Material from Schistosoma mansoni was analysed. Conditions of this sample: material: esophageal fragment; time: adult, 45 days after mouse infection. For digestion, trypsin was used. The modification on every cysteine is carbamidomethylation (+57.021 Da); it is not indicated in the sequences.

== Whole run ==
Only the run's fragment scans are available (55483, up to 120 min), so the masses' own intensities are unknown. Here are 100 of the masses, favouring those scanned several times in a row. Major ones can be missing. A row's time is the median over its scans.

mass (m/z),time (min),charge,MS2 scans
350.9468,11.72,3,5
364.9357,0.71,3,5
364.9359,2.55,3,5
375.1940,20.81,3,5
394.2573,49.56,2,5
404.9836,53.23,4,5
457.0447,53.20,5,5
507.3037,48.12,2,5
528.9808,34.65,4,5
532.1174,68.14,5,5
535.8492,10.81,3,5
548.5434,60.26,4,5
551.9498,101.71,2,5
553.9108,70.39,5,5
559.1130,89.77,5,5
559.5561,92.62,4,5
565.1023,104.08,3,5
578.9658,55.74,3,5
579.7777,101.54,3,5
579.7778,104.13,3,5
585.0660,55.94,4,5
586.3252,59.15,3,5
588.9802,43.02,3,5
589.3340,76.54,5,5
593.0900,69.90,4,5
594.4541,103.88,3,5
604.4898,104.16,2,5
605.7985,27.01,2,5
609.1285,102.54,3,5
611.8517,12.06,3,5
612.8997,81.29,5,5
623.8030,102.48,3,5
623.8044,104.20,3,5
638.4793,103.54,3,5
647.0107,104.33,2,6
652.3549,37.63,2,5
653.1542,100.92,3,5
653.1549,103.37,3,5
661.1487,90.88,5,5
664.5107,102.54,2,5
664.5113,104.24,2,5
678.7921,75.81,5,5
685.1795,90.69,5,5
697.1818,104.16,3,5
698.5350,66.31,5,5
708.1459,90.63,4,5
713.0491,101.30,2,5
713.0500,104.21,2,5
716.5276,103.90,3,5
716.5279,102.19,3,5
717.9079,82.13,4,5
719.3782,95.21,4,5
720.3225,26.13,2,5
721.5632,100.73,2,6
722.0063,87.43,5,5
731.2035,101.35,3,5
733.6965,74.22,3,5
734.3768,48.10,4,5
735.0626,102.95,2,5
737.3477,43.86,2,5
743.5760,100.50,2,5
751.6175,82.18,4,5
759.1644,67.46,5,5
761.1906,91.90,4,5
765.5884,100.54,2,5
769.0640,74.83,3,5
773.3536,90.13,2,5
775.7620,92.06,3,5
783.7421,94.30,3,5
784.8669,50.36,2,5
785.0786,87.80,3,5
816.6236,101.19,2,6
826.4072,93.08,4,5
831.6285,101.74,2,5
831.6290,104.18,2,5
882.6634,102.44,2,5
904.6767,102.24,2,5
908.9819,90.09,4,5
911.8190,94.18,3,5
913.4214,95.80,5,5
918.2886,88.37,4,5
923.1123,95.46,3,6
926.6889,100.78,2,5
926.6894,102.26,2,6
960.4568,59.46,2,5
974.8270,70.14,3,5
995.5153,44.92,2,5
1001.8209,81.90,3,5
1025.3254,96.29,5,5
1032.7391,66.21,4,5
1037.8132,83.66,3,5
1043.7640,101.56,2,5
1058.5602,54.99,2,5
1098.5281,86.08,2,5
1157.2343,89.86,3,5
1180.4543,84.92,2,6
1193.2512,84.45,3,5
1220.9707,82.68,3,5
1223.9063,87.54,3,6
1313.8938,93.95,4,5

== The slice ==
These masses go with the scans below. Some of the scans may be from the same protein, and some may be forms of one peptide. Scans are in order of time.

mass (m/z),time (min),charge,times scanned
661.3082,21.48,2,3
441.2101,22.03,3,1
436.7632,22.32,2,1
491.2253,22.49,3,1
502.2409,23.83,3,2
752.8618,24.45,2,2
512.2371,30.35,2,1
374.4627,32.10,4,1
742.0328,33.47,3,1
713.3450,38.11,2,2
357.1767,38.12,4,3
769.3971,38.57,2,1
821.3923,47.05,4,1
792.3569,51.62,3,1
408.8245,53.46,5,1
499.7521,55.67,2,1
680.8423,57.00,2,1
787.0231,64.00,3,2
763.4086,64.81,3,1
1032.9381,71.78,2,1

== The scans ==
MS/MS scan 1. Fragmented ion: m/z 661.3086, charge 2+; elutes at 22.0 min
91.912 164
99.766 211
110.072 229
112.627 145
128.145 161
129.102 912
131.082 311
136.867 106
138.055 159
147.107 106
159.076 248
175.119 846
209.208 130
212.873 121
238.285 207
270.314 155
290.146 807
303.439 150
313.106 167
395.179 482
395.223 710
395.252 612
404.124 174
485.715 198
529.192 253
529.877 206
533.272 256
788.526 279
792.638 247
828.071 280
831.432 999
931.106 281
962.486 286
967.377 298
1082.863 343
Assigned peaks: 131.082 is a2, 159.076 is b2, 175.119 is y1, 290.146 is y2, 533.272 is y4, 831.432 is y7
Call: SASNMANIKDDR
Estimated probability: 90%
From: Ras-associating domain-containing protein (A0A3Q0KQU8)

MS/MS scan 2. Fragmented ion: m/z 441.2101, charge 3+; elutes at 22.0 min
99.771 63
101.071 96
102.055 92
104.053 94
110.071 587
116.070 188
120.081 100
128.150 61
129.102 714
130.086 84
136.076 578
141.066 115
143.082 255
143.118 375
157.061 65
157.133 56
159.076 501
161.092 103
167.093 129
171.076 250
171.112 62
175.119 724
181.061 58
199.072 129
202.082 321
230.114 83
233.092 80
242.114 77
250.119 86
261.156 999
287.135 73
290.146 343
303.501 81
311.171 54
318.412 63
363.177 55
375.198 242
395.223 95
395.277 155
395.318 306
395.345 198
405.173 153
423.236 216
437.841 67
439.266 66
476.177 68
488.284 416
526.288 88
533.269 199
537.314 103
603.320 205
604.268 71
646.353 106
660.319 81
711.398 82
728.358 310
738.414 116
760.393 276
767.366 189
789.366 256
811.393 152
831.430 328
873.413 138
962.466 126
The same neutral mass as scan 1, at another charge and at about the same time. The peaks in common include scan 1's b2, y1, y2, y4 and y7.
Assigned peaks: 104.053 is M immonium, 141.066 is b2-H2O, 159.076 is b2, 175.119 is y1, 290.146 is y2, 405.173 is y3, 533.269 is y4, 646.353 is y5, 760.393 is y6, 789.366 is b8, 831.430 is y7, 962.466 is y8
Call: SASNMANIKDDR
Estimated probability: 99%
From: Ras-associating domain-containing protein (A0A3Q0KQU8)

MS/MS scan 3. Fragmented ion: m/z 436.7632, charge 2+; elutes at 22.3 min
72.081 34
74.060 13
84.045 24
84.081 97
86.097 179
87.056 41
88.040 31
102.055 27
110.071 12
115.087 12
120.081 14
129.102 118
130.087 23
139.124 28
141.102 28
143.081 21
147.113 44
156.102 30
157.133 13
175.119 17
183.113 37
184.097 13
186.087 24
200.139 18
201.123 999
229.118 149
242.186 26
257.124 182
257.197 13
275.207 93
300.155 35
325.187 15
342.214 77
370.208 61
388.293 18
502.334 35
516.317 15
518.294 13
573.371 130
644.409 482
Assigned peaks: 84.081 is K-NH3 immonium, 86.097 is L/I immonium, 87.056 is N immonium, 88.040 is a1, 115.087 is AA-CO internal, 129.102 is y1-H2O, 130.087 is y1-NH3, 143.081 is AA internal, 147.113 is y1, 186.087 is AN internal, 201.123 is a2, 229.118 is b2, 242.186 is IK internal, 257.124 is AAN internal, 257.197 is y2-H2O, 275.207 is y2, 300.155 is b3, 370.208 is IAAN internal, 388.293 is y3, 502.334 is y4, 573.371 is y5, 644.409 is y6
Call: DIAANIKK
Estimated probability: 99%
From: Dynein light chain (DLC, Q94758)

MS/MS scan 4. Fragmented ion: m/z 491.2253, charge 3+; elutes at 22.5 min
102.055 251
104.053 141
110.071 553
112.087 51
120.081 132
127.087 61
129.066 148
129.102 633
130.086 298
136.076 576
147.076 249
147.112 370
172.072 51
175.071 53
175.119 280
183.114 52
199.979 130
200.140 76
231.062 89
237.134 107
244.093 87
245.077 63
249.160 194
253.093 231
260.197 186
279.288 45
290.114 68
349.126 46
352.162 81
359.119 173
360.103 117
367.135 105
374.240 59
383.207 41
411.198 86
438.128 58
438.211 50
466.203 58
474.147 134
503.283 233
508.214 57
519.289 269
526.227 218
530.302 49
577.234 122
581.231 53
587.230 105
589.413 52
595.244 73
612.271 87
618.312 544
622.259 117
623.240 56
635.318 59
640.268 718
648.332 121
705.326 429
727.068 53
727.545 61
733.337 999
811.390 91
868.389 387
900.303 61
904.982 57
Assigned peaks: 102.055 is E immonium, 110.071 is H immonium, 129.102 is y1-H2O, 130.086 is y1-NH3, 147.076 is a2, 147.112 is y1, 175.071 is b2, 231.062 is DD internal, 237.134 is VH internal, 244.093 is EN internal, 245.077 is DE internal, 253.093 is HD internal, 260.197 is y2, 352.162 is VHD internal, 359.119 is DEN internal, 360.103 is DDE internal, 367.135 is HDN internal, 374.240 is y3, 383.207 is a4, 411.198 is b4, 466.203 is VHDN internal, 474.147 is DDEN internal, 503.283 is y4, 508.214 is b5-H2O, 526.227 is b5, 612.271 is a6, 618.312 is y5, 622.259 is b6-H2O, 623.240 is b6-NH3, 640.268 is b6, 733.337 is y6
Call: SSVHDNVDDENLK
Estimated probability: 99%
From: Ras-associating domain-containing protein (A0A3Q0KQU8)

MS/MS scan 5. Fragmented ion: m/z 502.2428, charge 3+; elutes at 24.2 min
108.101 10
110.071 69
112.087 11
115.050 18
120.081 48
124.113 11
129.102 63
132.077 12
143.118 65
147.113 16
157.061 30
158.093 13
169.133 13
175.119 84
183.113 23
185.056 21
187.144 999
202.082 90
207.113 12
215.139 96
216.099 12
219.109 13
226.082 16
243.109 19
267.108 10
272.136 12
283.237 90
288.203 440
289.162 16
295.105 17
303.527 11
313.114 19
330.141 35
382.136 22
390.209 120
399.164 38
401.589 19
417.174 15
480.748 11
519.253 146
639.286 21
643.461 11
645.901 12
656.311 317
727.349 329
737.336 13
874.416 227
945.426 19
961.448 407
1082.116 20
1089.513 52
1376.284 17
Assigned peaks: 110.071 is H immonium, 112.087 is R-NH3 immonium, 120.081 is F immonium, 158.093 is y1-NH3, 175.119 is y1, 187.144 is a2, 202.082 is SN internal, 215.139 is b2, 216.099 is QS internal, 243.109 is NQ internal, 267.108 is HE internal, 272.136 is y2-NH3, 289.162 is y2, 330.141 is SNQ internal, 390.209 is y3, 417.174 is SNQS internal, 519.253 is y4, 639.286 is y5-NH3, 656.311 is y5, 727.349 is y6, 874.416 is y7, 961.448 is y8, 1089.513 is y9
Call: TISNQSFAHETNR
Estimated probability: 99%
From: Ras-associating domain-containing protein (A0A3Q0KQU8)

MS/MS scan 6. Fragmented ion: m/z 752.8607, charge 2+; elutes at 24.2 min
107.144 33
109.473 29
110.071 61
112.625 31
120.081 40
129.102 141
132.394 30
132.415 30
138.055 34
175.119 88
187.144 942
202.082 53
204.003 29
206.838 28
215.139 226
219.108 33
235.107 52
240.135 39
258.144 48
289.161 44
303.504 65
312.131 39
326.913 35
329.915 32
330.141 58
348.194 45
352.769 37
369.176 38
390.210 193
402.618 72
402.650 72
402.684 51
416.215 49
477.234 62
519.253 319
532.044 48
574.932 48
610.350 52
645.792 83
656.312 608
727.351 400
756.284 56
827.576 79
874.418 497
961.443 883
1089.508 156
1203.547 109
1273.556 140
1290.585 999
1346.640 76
Same neutral mass as scan 5, in a different charge state and at about the same time. Recurring here: that scan's y2, y3, y4, y5, y6, y7, y8 and y9.
Assigned peaks: 110.071 is H immonium, 120.081 is F immonium, 175.119 is y1, 187.144 is a2, 202.082 is SN internal, 215.139 is b2, 235.107 is SF internal, 289.161 is y2, 312.131 is SNQ-H2O internal, 330.141 is SNQ internal, 390.210 is y3, 416.215 is b4, 519.253 is y4, 645.792 is y11 2+, 656.312 is y5, 727.351 is y6, 874.418 is y7, 961.443 is y8, 1089.508 is y9, 1203.547 is y10, 1273.556 is y11-NH3, 1290.585 is y11
Call: TISNQSFAHETNR
Estimated probability: 99%
From: Ras-associating domain-containing protein (A0A3Q0KQU8)

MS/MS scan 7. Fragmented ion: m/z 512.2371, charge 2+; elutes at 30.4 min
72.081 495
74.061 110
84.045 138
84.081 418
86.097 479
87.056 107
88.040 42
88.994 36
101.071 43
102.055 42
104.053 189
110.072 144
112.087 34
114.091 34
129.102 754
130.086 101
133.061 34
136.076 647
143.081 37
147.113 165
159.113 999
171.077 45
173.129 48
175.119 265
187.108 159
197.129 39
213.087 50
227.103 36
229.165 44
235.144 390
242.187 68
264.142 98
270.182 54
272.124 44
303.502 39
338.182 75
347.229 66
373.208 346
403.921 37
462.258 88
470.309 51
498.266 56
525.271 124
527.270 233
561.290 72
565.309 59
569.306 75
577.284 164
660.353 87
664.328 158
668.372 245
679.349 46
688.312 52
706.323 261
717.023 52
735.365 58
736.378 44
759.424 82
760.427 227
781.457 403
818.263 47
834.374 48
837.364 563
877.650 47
Assigned peaks: 72.081 is V immonium, 84.045 is E-H2O immonium, 84.081 is K-NH3 immonium, 86.097 is L/I immonium, 88.040 is D immonium, 102.055 is E immonium, 104.053 is M immonium, 129.102 is y1-H2O, 130.086 is y1-NH3, 147.113 is y1, 159.113 is a2, 187.108 is b2, 347.229 is y3, 462.258 is y4, 577.284 is y5, 688.312 is y6-H2O, 706.323 is y6, 837.364 is y7
Call: SVMEDDSLK
Estimated probability: 99%
From: Ras-associating domain-containing protein (A0A3Q0KQU8)
Likely also present: IKIVAPPER [z=2] - 175.119 is y1, 242.187 is b2, 498.266 is y4, 569.306 is y5, 668.372 is y6, 781.457 is y7

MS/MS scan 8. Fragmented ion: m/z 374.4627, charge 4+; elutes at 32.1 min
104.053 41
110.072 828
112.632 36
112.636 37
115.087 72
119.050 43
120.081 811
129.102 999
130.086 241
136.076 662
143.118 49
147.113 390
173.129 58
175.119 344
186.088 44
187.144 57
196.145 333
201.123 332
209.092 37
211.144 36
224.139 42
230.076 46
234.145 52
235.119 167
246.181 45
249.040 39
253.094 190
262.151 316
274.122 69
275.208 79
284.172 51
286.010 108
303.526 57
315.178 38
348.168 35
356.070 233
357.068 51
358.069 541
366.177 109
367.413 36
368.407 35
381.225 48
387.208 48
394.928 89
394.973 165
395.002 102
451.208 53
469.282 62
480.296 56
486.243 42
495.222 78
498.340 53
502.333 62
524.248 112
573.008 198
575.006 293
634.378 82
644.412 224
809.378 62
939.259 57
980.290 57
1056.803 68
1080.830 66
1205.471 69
Compared with scan 3, the neutral mass is about 622.31 Da heavier. The peaks in common include scan 3's y1, y2, y4 and y6.
Assigned peaks: 110.072 is H immonium, 129.102 is y1-H2O, 130.086 is y1-NH3, 147.113 is y1, 253.094 is b2, 275.208 is y2, 348.168 is b3-H2O, 366.177 is b3, 495.222 is b4, 502.333 is y4, 644.412 is y6
Call: HDLEKDIAANIKK
Estimated probability: 99%
From: Dynein light chain (DLC, Q94758)

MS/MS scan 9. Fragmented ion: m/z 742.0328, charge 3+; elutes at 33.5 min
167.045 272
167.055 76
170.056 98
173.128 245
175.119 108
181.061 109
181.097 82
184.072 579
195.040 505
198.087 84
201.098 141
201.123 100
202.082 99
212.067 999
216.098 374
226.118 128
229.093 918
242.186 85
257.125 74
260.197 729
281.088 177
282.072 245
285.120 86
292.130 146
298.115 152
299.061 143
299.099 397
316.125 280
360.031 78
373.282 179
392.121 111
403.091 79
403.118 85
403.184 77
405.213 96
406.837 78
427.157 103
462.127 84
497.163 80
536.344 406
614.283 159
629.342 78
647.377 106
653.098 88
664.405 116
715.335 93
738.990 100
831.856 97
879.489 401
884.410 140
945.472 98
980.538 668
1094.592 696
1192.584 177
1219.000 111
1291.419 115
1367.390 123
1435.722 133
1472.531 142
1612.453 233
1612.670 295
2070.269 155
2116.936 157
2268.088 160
Assigned peaks: 173.128 is SI-CO internal, 184.072 is NS-H2O internal, 198.087 is SQ-H2O internal, 201.098 is a2, 201.123 is SI internal, 202.082 is NS internal, 212.067 is b2-NH3, 216.098 is SQ internal, 229.093 is b2, 242.186 is y2-H2O, 257.125 is QQ internal, 260.197 is y2, 292.130 is QY internal, 298.115 is b3-H2O, 299.099 is b3-NH3, 316.125 is b3, 373.282 is y3, 405.213 is QYI internal, 427.157 is b4-NH3, 536.344 is y4, 647.377 is y5-NH3, 664.405 is y5, 879.489 is y7, 980.538 is y8, 1094.592 is y9
Call: NNSQSIENDKNTSQQYILK
Estimated probability: 99%
From: Ras-associating domain-containing protein (A0A3Q0KQU8)

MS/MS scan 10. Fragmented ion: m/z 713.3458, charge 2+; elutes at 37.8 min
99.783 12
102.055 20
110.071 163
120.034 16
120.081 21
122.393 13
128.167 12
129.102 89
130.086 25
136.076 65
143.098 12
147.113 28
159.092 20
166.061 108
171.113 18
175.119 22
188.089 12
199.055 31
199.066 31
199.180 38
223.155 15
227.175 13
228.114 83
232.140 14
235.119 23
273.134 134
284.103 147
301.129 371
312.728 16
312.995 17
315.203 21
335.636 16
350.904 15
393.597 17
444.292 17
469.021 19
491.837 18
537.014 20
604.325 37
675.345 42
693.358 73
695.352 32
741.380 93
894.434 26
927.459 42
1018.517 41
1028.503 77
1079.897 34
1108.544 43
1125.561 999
Assigned peaks: 110.071 is H immonium, 136.076 is Y immonium, 159.092 is W immonium, 175.119 is y1, 232.140 is y2, 235.119 is HP internal, 273.134 is a2, 301.129 is b2, 444.292 is y4, 604.325 is y5, 741.380 is y6, 927.459 is y7, 1028.503 is y8, 1125.561 is y9
Call: YHPTWHCIVGR
Estimated probability: 99%
From: Dynein light chain (DLC, Q94758)

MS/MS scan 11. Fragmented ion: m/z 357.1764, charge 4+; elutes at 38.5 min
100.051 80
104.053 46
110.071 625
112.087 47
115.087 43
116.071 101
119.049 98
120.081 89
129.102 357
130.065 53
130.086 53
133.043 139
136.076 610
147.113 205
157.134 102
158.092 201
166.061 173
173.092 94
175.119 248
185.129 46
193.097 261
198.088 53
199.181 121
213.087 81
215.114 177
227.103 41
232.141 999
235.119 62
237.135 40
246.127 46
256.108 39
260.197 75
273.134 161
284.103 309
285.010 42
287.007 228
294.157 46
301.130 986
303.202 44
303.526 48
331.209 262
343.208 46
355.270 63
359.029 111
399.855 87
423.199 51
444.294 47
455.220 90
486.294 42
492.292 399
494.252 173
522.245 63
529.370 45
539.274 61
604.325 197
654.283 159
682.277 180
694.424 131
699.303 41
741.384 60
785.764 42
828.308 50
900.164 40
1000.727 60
The same neutral mass as scan 10, in a different charge state. Recurring here: scan 10's b2, y1, y2, y4, y5 and y6.
Assigned peaks: 110.071 is H immonium, 112.087 is R-NH3 immonium, 133.043 is C(cam) immonium, 136.076 is Y immonium, 158.092 is y1-NH3, 175.119 is y1, 215.114 is y2-NH3, 232.141 is y2, 235.119 is HP internal, 273.134 is a2, 301.130 is b2, 331.209 is y3, 444.294 is y4, 522.245 is HPTW internal, 604.325 is y5, 682.277 is PTWHC internal, 741.384 is y6
Call: YHPTWHCIVGR
Estimated probability: 99%
From: Dynein light chain (DLC, Q94758)

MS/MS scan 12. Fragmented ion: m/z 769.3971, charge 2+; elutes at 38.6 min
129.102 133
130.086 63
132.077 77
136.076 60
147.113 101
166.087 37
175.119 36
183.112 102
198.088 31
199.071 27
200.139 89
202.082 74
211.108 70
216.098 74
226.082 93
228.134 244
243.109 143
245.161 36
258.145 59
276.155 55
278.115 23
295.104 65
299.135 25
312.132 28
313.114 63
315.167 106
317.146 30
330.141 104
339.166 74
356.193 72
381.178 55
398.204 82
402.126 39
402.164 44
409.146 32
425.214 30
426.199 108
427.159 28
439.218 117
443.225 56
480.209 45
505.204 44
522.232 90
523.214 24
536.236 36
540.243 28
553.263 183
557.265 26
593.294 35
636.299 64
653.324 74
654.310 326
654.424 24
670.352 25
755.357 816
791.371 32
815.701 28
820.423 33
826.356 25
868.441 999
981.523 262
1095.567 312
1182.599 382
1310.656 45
Assigned peaks: 129.102 is y1-H2O, 130.086 is y1-NH3, 136.076 is Y immonium, 147.113 is y1, 198.088 is QS-H2O internal, 200.139 is a2, 202.082 is SN internal, 211.108 is b2-NH3, 216.098 is QS internal, 228.134 is b2, 243.109 is NQ internal, 258.145 is y2-H2O, 276.155 is y2, 278.115 is NY internal, 299.135 is TTN-H2O internal, 312.132 is NQS-H2O internal, 315.167 is SNI internal, 317.146 is TTN internal, 330.141 is NQS internal, 339.166 is b3-NH3, 356.193 is b3, 425.214 is b4-H2O, 426.199 is b4-NH3, 439.218 is y3, 443.225 is b4, 480.209 is TTNY internal, 536.236 is y4-NH3, 540.243 is b5-NH3, 553.263 is y4, 557.265 is b5, 636.299 is y5-H2O, 653.324 is b6-NH3, 654.310 is y5, 670.352 is b6, 755.357 is y6, 868.441 is y7, 981.523 is y8, 1095.567 is y9, 1182.599 is y10, 1310.656 is y11
Call: LNQSNIITTNYEK
Estimated probability: 99%
From: Ras-associating domain-containing protein (A0A3Q0KQU8)

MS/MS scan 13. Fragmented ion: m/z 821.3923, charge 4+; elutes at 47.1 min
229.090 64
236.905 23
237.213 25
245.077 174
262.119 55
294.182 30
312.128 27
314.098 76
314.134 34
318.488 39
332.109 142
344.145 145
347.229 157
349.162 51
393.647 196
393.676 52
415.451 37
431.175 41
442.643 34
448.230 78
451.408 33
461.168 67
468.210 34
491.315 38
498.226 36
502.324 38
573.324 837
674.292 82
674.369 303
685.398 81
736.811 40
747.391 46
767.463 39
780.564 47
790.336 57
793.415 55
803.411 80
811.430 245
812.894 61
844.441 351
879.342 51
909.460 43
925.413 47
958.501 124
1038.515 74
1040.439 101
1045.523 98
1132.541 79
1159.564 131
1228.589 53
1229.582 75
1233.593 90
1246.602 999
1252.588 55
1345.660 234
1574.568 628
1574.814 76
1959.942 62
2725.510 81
Assigned peaks: 229.090 is NN internal, 245.077 is DE internal, 262.119 is FN internal, 314.098 is DES-H2O internal, 314.134 is PES internal, 332.109 is DES internal, 344.145 is b3, 347.229 is y3, 349.162 is PNH internal, 431.175 is b4, 448.230 is PNHV internal, 573.324 is y5, 674.369 is y6, 793.415 is y7-H2O, 811.430 is y7, 958.501 is y8, 1040.439 is b9, 1045.523 is y9, 1159.564 is y10, 1228.589 is y11-H2O, 1229.582 is y11-NH3, 1246.602 is y11, 1252.588 is b11, 1345.660 is y12
Call: VDESFNPNHVIQNNNNTVSNSFHTPESIK
Estimated probability: 90%
From: Ras-associating domain-containing protein (A0A3Q0KQU8)

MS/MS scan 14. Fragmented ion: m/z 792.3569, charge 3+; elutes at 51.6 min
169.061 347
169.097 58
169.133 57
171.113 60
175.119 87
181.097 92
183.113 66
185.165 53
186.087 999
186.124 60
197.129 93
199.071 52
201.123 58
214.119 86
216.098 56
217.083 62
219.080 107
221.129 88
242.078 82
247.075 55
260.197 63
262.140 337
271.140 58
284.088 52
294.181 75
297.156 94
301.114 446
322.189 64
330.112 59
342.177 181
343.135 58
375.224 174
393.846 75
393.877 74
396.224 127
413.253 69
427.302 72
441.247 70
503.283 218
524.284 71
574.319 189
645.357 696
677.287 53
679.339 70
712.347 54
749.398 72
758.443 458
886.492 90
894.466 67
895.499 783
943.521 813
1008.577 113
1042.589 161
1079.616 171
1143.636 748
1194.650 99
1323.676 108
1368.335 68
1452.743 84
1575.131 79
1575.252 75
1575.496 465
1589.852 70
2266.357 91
Assigned peaks: 169.061 is b2-NH3, 186.087 is b2, 199.071 is SE-H2O internal, 217.083 is SE internal, 219.080 is MS internal, 247.075 is DM internal, 262.140 is y2, 271.140 is AAGA internal, 284.088 is b3-NH3, 301.114 is b3, 322.189 is AIH internal, 375.224 is y3, 503.283 is y5, 574.319 is y6, 645.357 is y7, 758.443 is y8, 895.499 is y9, 1008.577 is y10, 1079.616 is y11, 1194.650 is y12
Call: NADMSEEM[Oxidation]QEDAIHIAAGAIDK
Estimated probability: 70%
Could also be: NADM[Oxidation]SEEMQEDAIHIAAGAIDK, 25%
From: Dynein light chain (DLC, Q94758)
Likely also present: AGVNVTVGGLQGDGVLK [z=2] - 260.197 is y2, 342.177 is b4, 441.247 is b5, 943.521 is y10, 1042.589 is y11, 1143.636 is y12

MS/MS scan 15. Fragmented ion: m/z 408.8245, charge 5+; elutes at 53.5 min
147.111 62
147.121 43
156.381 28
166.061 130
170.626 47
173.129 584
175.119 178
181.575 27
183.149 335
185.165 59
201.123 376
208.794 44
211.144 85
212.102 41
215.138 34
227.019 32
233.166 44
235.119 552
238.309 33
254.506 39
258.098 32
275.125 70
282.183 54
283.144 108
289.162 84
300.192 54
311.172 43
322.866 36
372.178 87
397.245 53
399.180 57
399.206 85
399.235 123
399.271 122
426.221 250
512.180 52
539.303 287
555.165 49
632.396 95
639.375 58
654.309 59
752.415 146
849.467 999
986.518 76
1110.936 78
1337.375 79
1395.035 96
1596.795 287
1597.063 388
Assigned peaks: 173.129 is a2, 175.119 is y1, 183.149 is PI-CO internal, 201.123 is b2, 211.144 is PI internal, 212.102 is PN internal, 235.119 is PH internal, 275.125 is HH internal, 282.183 is b3-H2O, 289.162 is y2, 300.192 is b3, 311.172 is PNV internal, 372.178 is PHH internal, 397.245 is b4, 426.221 is y3, 539.303 is y4, 752.415 is y6, 849.467 is y7, 986.518 is y8
Call: SLVPIFYPHHPNVLHNR
Estimated probability: 99%
From: Ras-associating domain-containing protein (A0A3Q0KQU8)

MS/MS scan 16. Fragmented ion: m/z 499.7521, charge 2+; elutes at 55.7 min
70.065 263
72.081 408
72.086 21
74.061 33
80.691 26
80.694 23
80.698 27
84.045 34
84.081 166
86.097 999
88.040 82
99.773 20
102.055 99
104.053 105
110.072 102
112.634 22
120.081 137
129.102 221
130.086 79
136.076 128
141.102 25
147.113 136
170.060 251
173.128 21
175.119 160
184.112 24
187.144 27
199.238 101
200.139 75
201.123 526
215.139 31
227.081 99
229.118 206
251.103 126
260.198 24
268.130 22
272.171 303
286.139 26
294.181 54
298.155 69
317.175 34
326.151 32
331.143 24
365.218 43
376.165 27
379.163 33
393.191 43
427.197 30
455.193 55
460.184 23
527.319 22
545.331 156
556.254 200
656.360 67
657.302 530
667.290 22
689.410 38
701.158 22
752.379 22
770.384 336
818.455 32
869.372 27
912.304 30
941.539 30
Assigned peaks: 74.061 is T immonium, 86.097 is L/I immonium, 88.040 is a1, 104.053 is M immonium, 136.076 is Y immonium, 175.119 is y1, 187.144 is LT-CO internal, 201.123 is a2, 215.139 is LT internal, 229.118 is b2, 376.165 is y3-NH3, 393.191 is y3, 556.254 is y4, 657.302 is y5, 752.379 is y6-H2O, 770.384 is y6
Call: DLLTYMSR
Estimated probability: 99%
From: Nuclear pore protein (G4VTQ5)

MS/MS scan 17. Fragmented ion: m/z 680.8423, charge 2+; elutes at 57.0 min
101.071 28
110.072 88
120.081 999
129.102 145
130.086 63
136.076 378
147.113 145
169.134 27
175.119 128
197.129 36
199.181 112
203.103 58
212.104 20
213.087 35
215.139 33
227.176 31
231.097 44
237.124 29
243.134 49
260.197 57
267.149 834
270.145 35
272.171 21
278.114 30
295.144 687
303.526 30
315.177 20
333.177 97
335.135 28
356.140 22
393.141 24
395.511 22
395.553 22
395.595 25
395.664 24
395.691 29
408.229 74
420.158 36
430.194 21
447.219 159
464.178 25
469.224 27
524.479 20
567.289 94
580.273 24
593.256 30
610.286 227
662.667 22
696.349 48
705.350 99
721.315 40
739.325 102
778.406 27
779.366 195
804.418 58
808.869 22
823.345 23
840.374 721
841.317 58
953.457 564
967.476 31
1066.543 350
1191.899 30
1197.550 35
Assigned peaks: 120.081 is F immonium, 129.102 is y1-H2O, 130.086 is y1-NH3, 136.076 is Y immonium, 147.113 is y1, 197.129 is IT-H2O internal, 199.181 is II-CO internal, 203.103 is TE-CO internal, 213.087 is TE-H2O internal, 215.139 is IT internal, 227.176 is II internal, 231.097 is TE internal, 267.149 is a2, 278.114 is YN internal, 295.144 is b2, 333.177 is y3, 335.135 is YNG internal, 408.229 is b3, 430.194 is y4-NH3, 447.219 is y4, 464.178 is EYNG internal, 593.256 is y5-NH3, 610.286 is y5, 721.315 is y6-H2O, 739.325 is y6, 823.345 is y7-NH3, 840.374 is y7, 953.457 is y8, 1066.543 is y9, 1197.550 is b10-NH3
Call: FFIITEYNGEK
Estimated probability: 99%
From: Ras-associating domain-containing protein (A0A3Q0KQU8)

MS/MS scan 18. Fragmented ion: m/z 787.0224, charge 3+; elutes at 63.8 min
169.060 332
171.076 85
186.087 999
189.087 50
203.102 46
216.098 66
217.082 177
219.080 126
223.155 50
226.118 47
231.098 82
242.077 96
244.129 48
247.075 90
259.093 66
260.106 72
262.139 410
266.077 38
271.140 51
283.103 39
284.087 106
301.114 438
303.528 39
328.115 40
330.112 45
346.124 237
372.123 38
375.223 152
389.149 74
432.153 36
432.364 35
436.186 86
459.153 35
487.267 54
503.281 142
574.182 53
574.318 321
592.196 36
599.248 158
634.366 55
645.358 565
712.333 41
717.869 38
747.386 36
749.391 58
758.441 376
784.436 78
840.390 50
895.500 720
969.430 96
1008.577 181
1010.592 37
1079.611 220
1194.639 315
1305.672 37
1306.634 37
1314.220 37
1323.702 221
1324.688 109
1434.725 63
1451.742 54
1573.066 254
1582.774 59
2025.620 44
Assigned peaks: 169.060 is b2-NH3, 186.087 is b2, 189.087 is SE-CO internal, 217.082 is SE internal, 219.080 is MS internal, 231.098 is EE-CO internal, 244.129 is y2-H2O, 247.075 is DM internal, 259.093 is EE internal, 260.106 is MQ internal, 262.139 is y2, 271.140 is AAGA internal, 283.103 is b3-H2O, 284.087 is b3-NH3, 301.114 is b3, 328.115 is SEE-H2O internal, 346.124 is SEE internal, 375.223 is y3, 389.149 is EMQ internal, 432.153 is b4, 503.281 is y5, 574.318 is y6, 645.358 is y7, 717.869 is y14-NH3 2+, 758.441 is y8, 895.500 is y9, 1008.577 is y10, 1079.611 is y11, 1194.639 is y12, 1305.672 is y13-H2O, 1323.702 is y13, 1434.725 is y14-NH3, 1451.742 is y14, 1582.774 is y15
Call: NADMSEEMQEDAIHIAAGAIDK
Estimated probability: 99%
From: Dynein light chain (DLC, Q94758)

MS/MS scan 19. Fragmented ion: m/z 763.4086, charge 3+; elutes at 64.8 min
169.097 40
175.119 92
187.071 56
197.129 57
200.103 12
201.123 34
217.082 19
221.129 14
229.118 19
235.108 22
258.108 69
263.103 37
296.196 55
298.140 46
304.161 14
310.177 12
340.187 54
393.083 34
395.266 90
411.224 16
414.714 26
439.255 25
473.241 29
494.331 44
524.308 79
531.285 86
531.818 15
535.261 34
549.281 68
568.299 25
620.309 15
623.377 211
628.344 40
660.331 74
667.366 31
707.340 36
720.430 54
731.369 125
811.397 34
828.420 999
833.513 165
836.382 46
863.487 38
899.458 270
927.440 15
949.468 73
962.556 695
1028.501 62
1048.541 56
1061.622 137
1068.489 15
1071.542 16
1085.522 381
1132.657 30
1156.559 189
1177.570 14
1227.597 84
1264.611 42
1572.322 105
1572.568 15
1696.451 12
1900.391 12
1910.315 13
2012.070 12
Assigned peaks: 169.097 is AP internal, 175.119 is y1, 187.071 is GE internal, 197.129 is b2, 200.103 is AAG internal, 201.123 is VE-CO internal, 229.118 is VE internal, 258.108 is AGE internal, 296.196 is b3, 298.140 is EAP internal, 304.161 is y2, 340.187 is EPI internal, 395.266 is b4, 411.224 is PAEL internal, 414.714 is y7 2+, 439.255 is VEPI internal, 494.331 is b5, 524.308 is PVVVE internal, 531.285 is y4, 623.377 is b6, 660.331 is y5, 720.430 is b7, 731.369 is y6, 811.397 is y7-NH3, 828.420 is y7, 833.513 is b8, 899.458 is y8, 962.556 is b9, 1028.501 is y9, 1061.622 is b10, 1068.489 is y10-NH3, 1085.522 is y10, 1132.657 is b11, 1156.559 is y11, 1227.597 is y12
Call: VPVVVEPIEVAAGEAPAELNER
Estimated probability: 99%
From: Ras-associating domain-containing protein (A0A3Q0KQU8)

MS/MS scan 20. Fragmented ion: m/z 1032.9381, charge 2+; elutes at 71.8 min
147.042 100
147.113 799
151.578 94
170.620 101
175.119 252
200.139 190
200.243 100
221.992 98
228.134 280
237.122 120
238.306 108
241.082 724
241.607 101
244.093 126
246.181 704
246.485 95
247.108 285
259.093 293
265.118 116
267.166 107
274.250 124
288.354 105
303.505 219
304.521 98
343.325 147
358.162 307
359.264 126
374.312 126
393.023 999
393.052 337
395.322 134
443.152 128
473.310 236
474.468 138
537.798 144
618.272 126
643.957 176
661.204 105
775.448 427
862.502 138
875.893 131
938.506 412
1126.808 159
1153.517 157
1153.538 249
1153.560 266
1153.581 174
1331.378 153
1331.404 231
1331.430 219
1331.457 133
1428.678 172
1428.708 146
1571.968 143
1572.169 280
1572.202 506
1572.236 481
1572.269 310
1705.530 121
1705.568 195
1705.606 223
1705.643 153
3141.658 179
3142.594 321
Assigned peaks: no ion series assigned
Call: none found

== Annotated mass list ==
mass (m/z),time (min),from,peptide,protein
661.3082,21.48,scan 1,SASNMANIKDDR,Ras-associating domain-containing protein (A0A3Q0KQU8)
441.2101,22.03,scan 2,SASNMANIKDDR,Ras-associating domain-containing protein (A0A3Q0KQU8)
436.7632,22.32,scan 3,DIAANIKK,DLC
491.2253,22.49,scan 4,SSVHDNVDDENLK,Ras-associating domain-containing protein (A0A3Q0KQU8)
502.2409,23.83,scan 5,TISNQSFAHETNR,Ras-associating domain-containing protein (A0A3Q0KQU8)
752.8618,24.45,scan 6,TISNQSFAHETNR,Ras-associating domain-containing protein (A0A3Q0KQU8)
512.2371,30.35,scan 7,SVMEDDSLK,Ras-associating domain-containing protein (A0A3Q0KQU8)
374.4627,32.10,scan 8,HDLEKDIAANIKK,DLC
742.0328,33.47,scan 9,NNSQSIENDKNTSQQYILK,Ras-associating domain-containing protein (A0A3Q0KQU8)
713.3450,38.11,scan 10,YHPTWHCIVGR,DLC
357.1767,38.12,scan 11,YHPTWHCIVGR,DLC
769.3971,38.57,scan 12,LNQSNIITTNYEK,Ras-associating domain-containing protein (A0A3Q0KQU8)
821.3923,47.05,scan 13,VDESFNPNHVIQNNNNTVSNSFHTPESIK,Ras-associating domain-containing protein (A0A3Q0KQU8)
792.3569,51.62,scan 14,NADMSEEM[Oxidation]QEDAIHIAAGAIDK (site uncertain),DLC
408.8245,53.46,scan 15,SLVPIFYPHHPNVLHNR,Ras-associating domain-containing protein (A0A3Q0KQU8)
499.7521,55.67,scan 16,DLLTYMSR,Nuclear pore protein (G4VTQ5)
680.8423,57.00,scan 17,FFIITEYNGEK,Ras-associating domain-containing protein (A0A3Q0KQU8)
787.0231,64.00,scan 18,NADMSEEMQEDAIHIAAGAIDK,DLC
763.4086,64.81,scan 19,VPVVVEPIEVAAGEAPAELNER,Ras-associating domain-containing protein (A0A3Q0KQU8)
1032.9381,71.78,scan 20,unknown,-

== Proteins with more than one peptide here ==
- Scans 1, 2, 4, 5, 6, 7, 9, 12, 13, 15, 17 and 19: 10 peptides of Ras-associating domain-containing protein (A0A3Q0KQU8). These scans cover residues 54-81, 239-269, 428-440, 480-514, 608-620, 786-794 and 843-871 of its 1052 residues.
- Scans 3, 8, 10, 11, 14 and 18: 4 peptides of Dynein light chain (DLC, Q94758). These scans cover residues 10-44 and 50-60 of its 89 residues.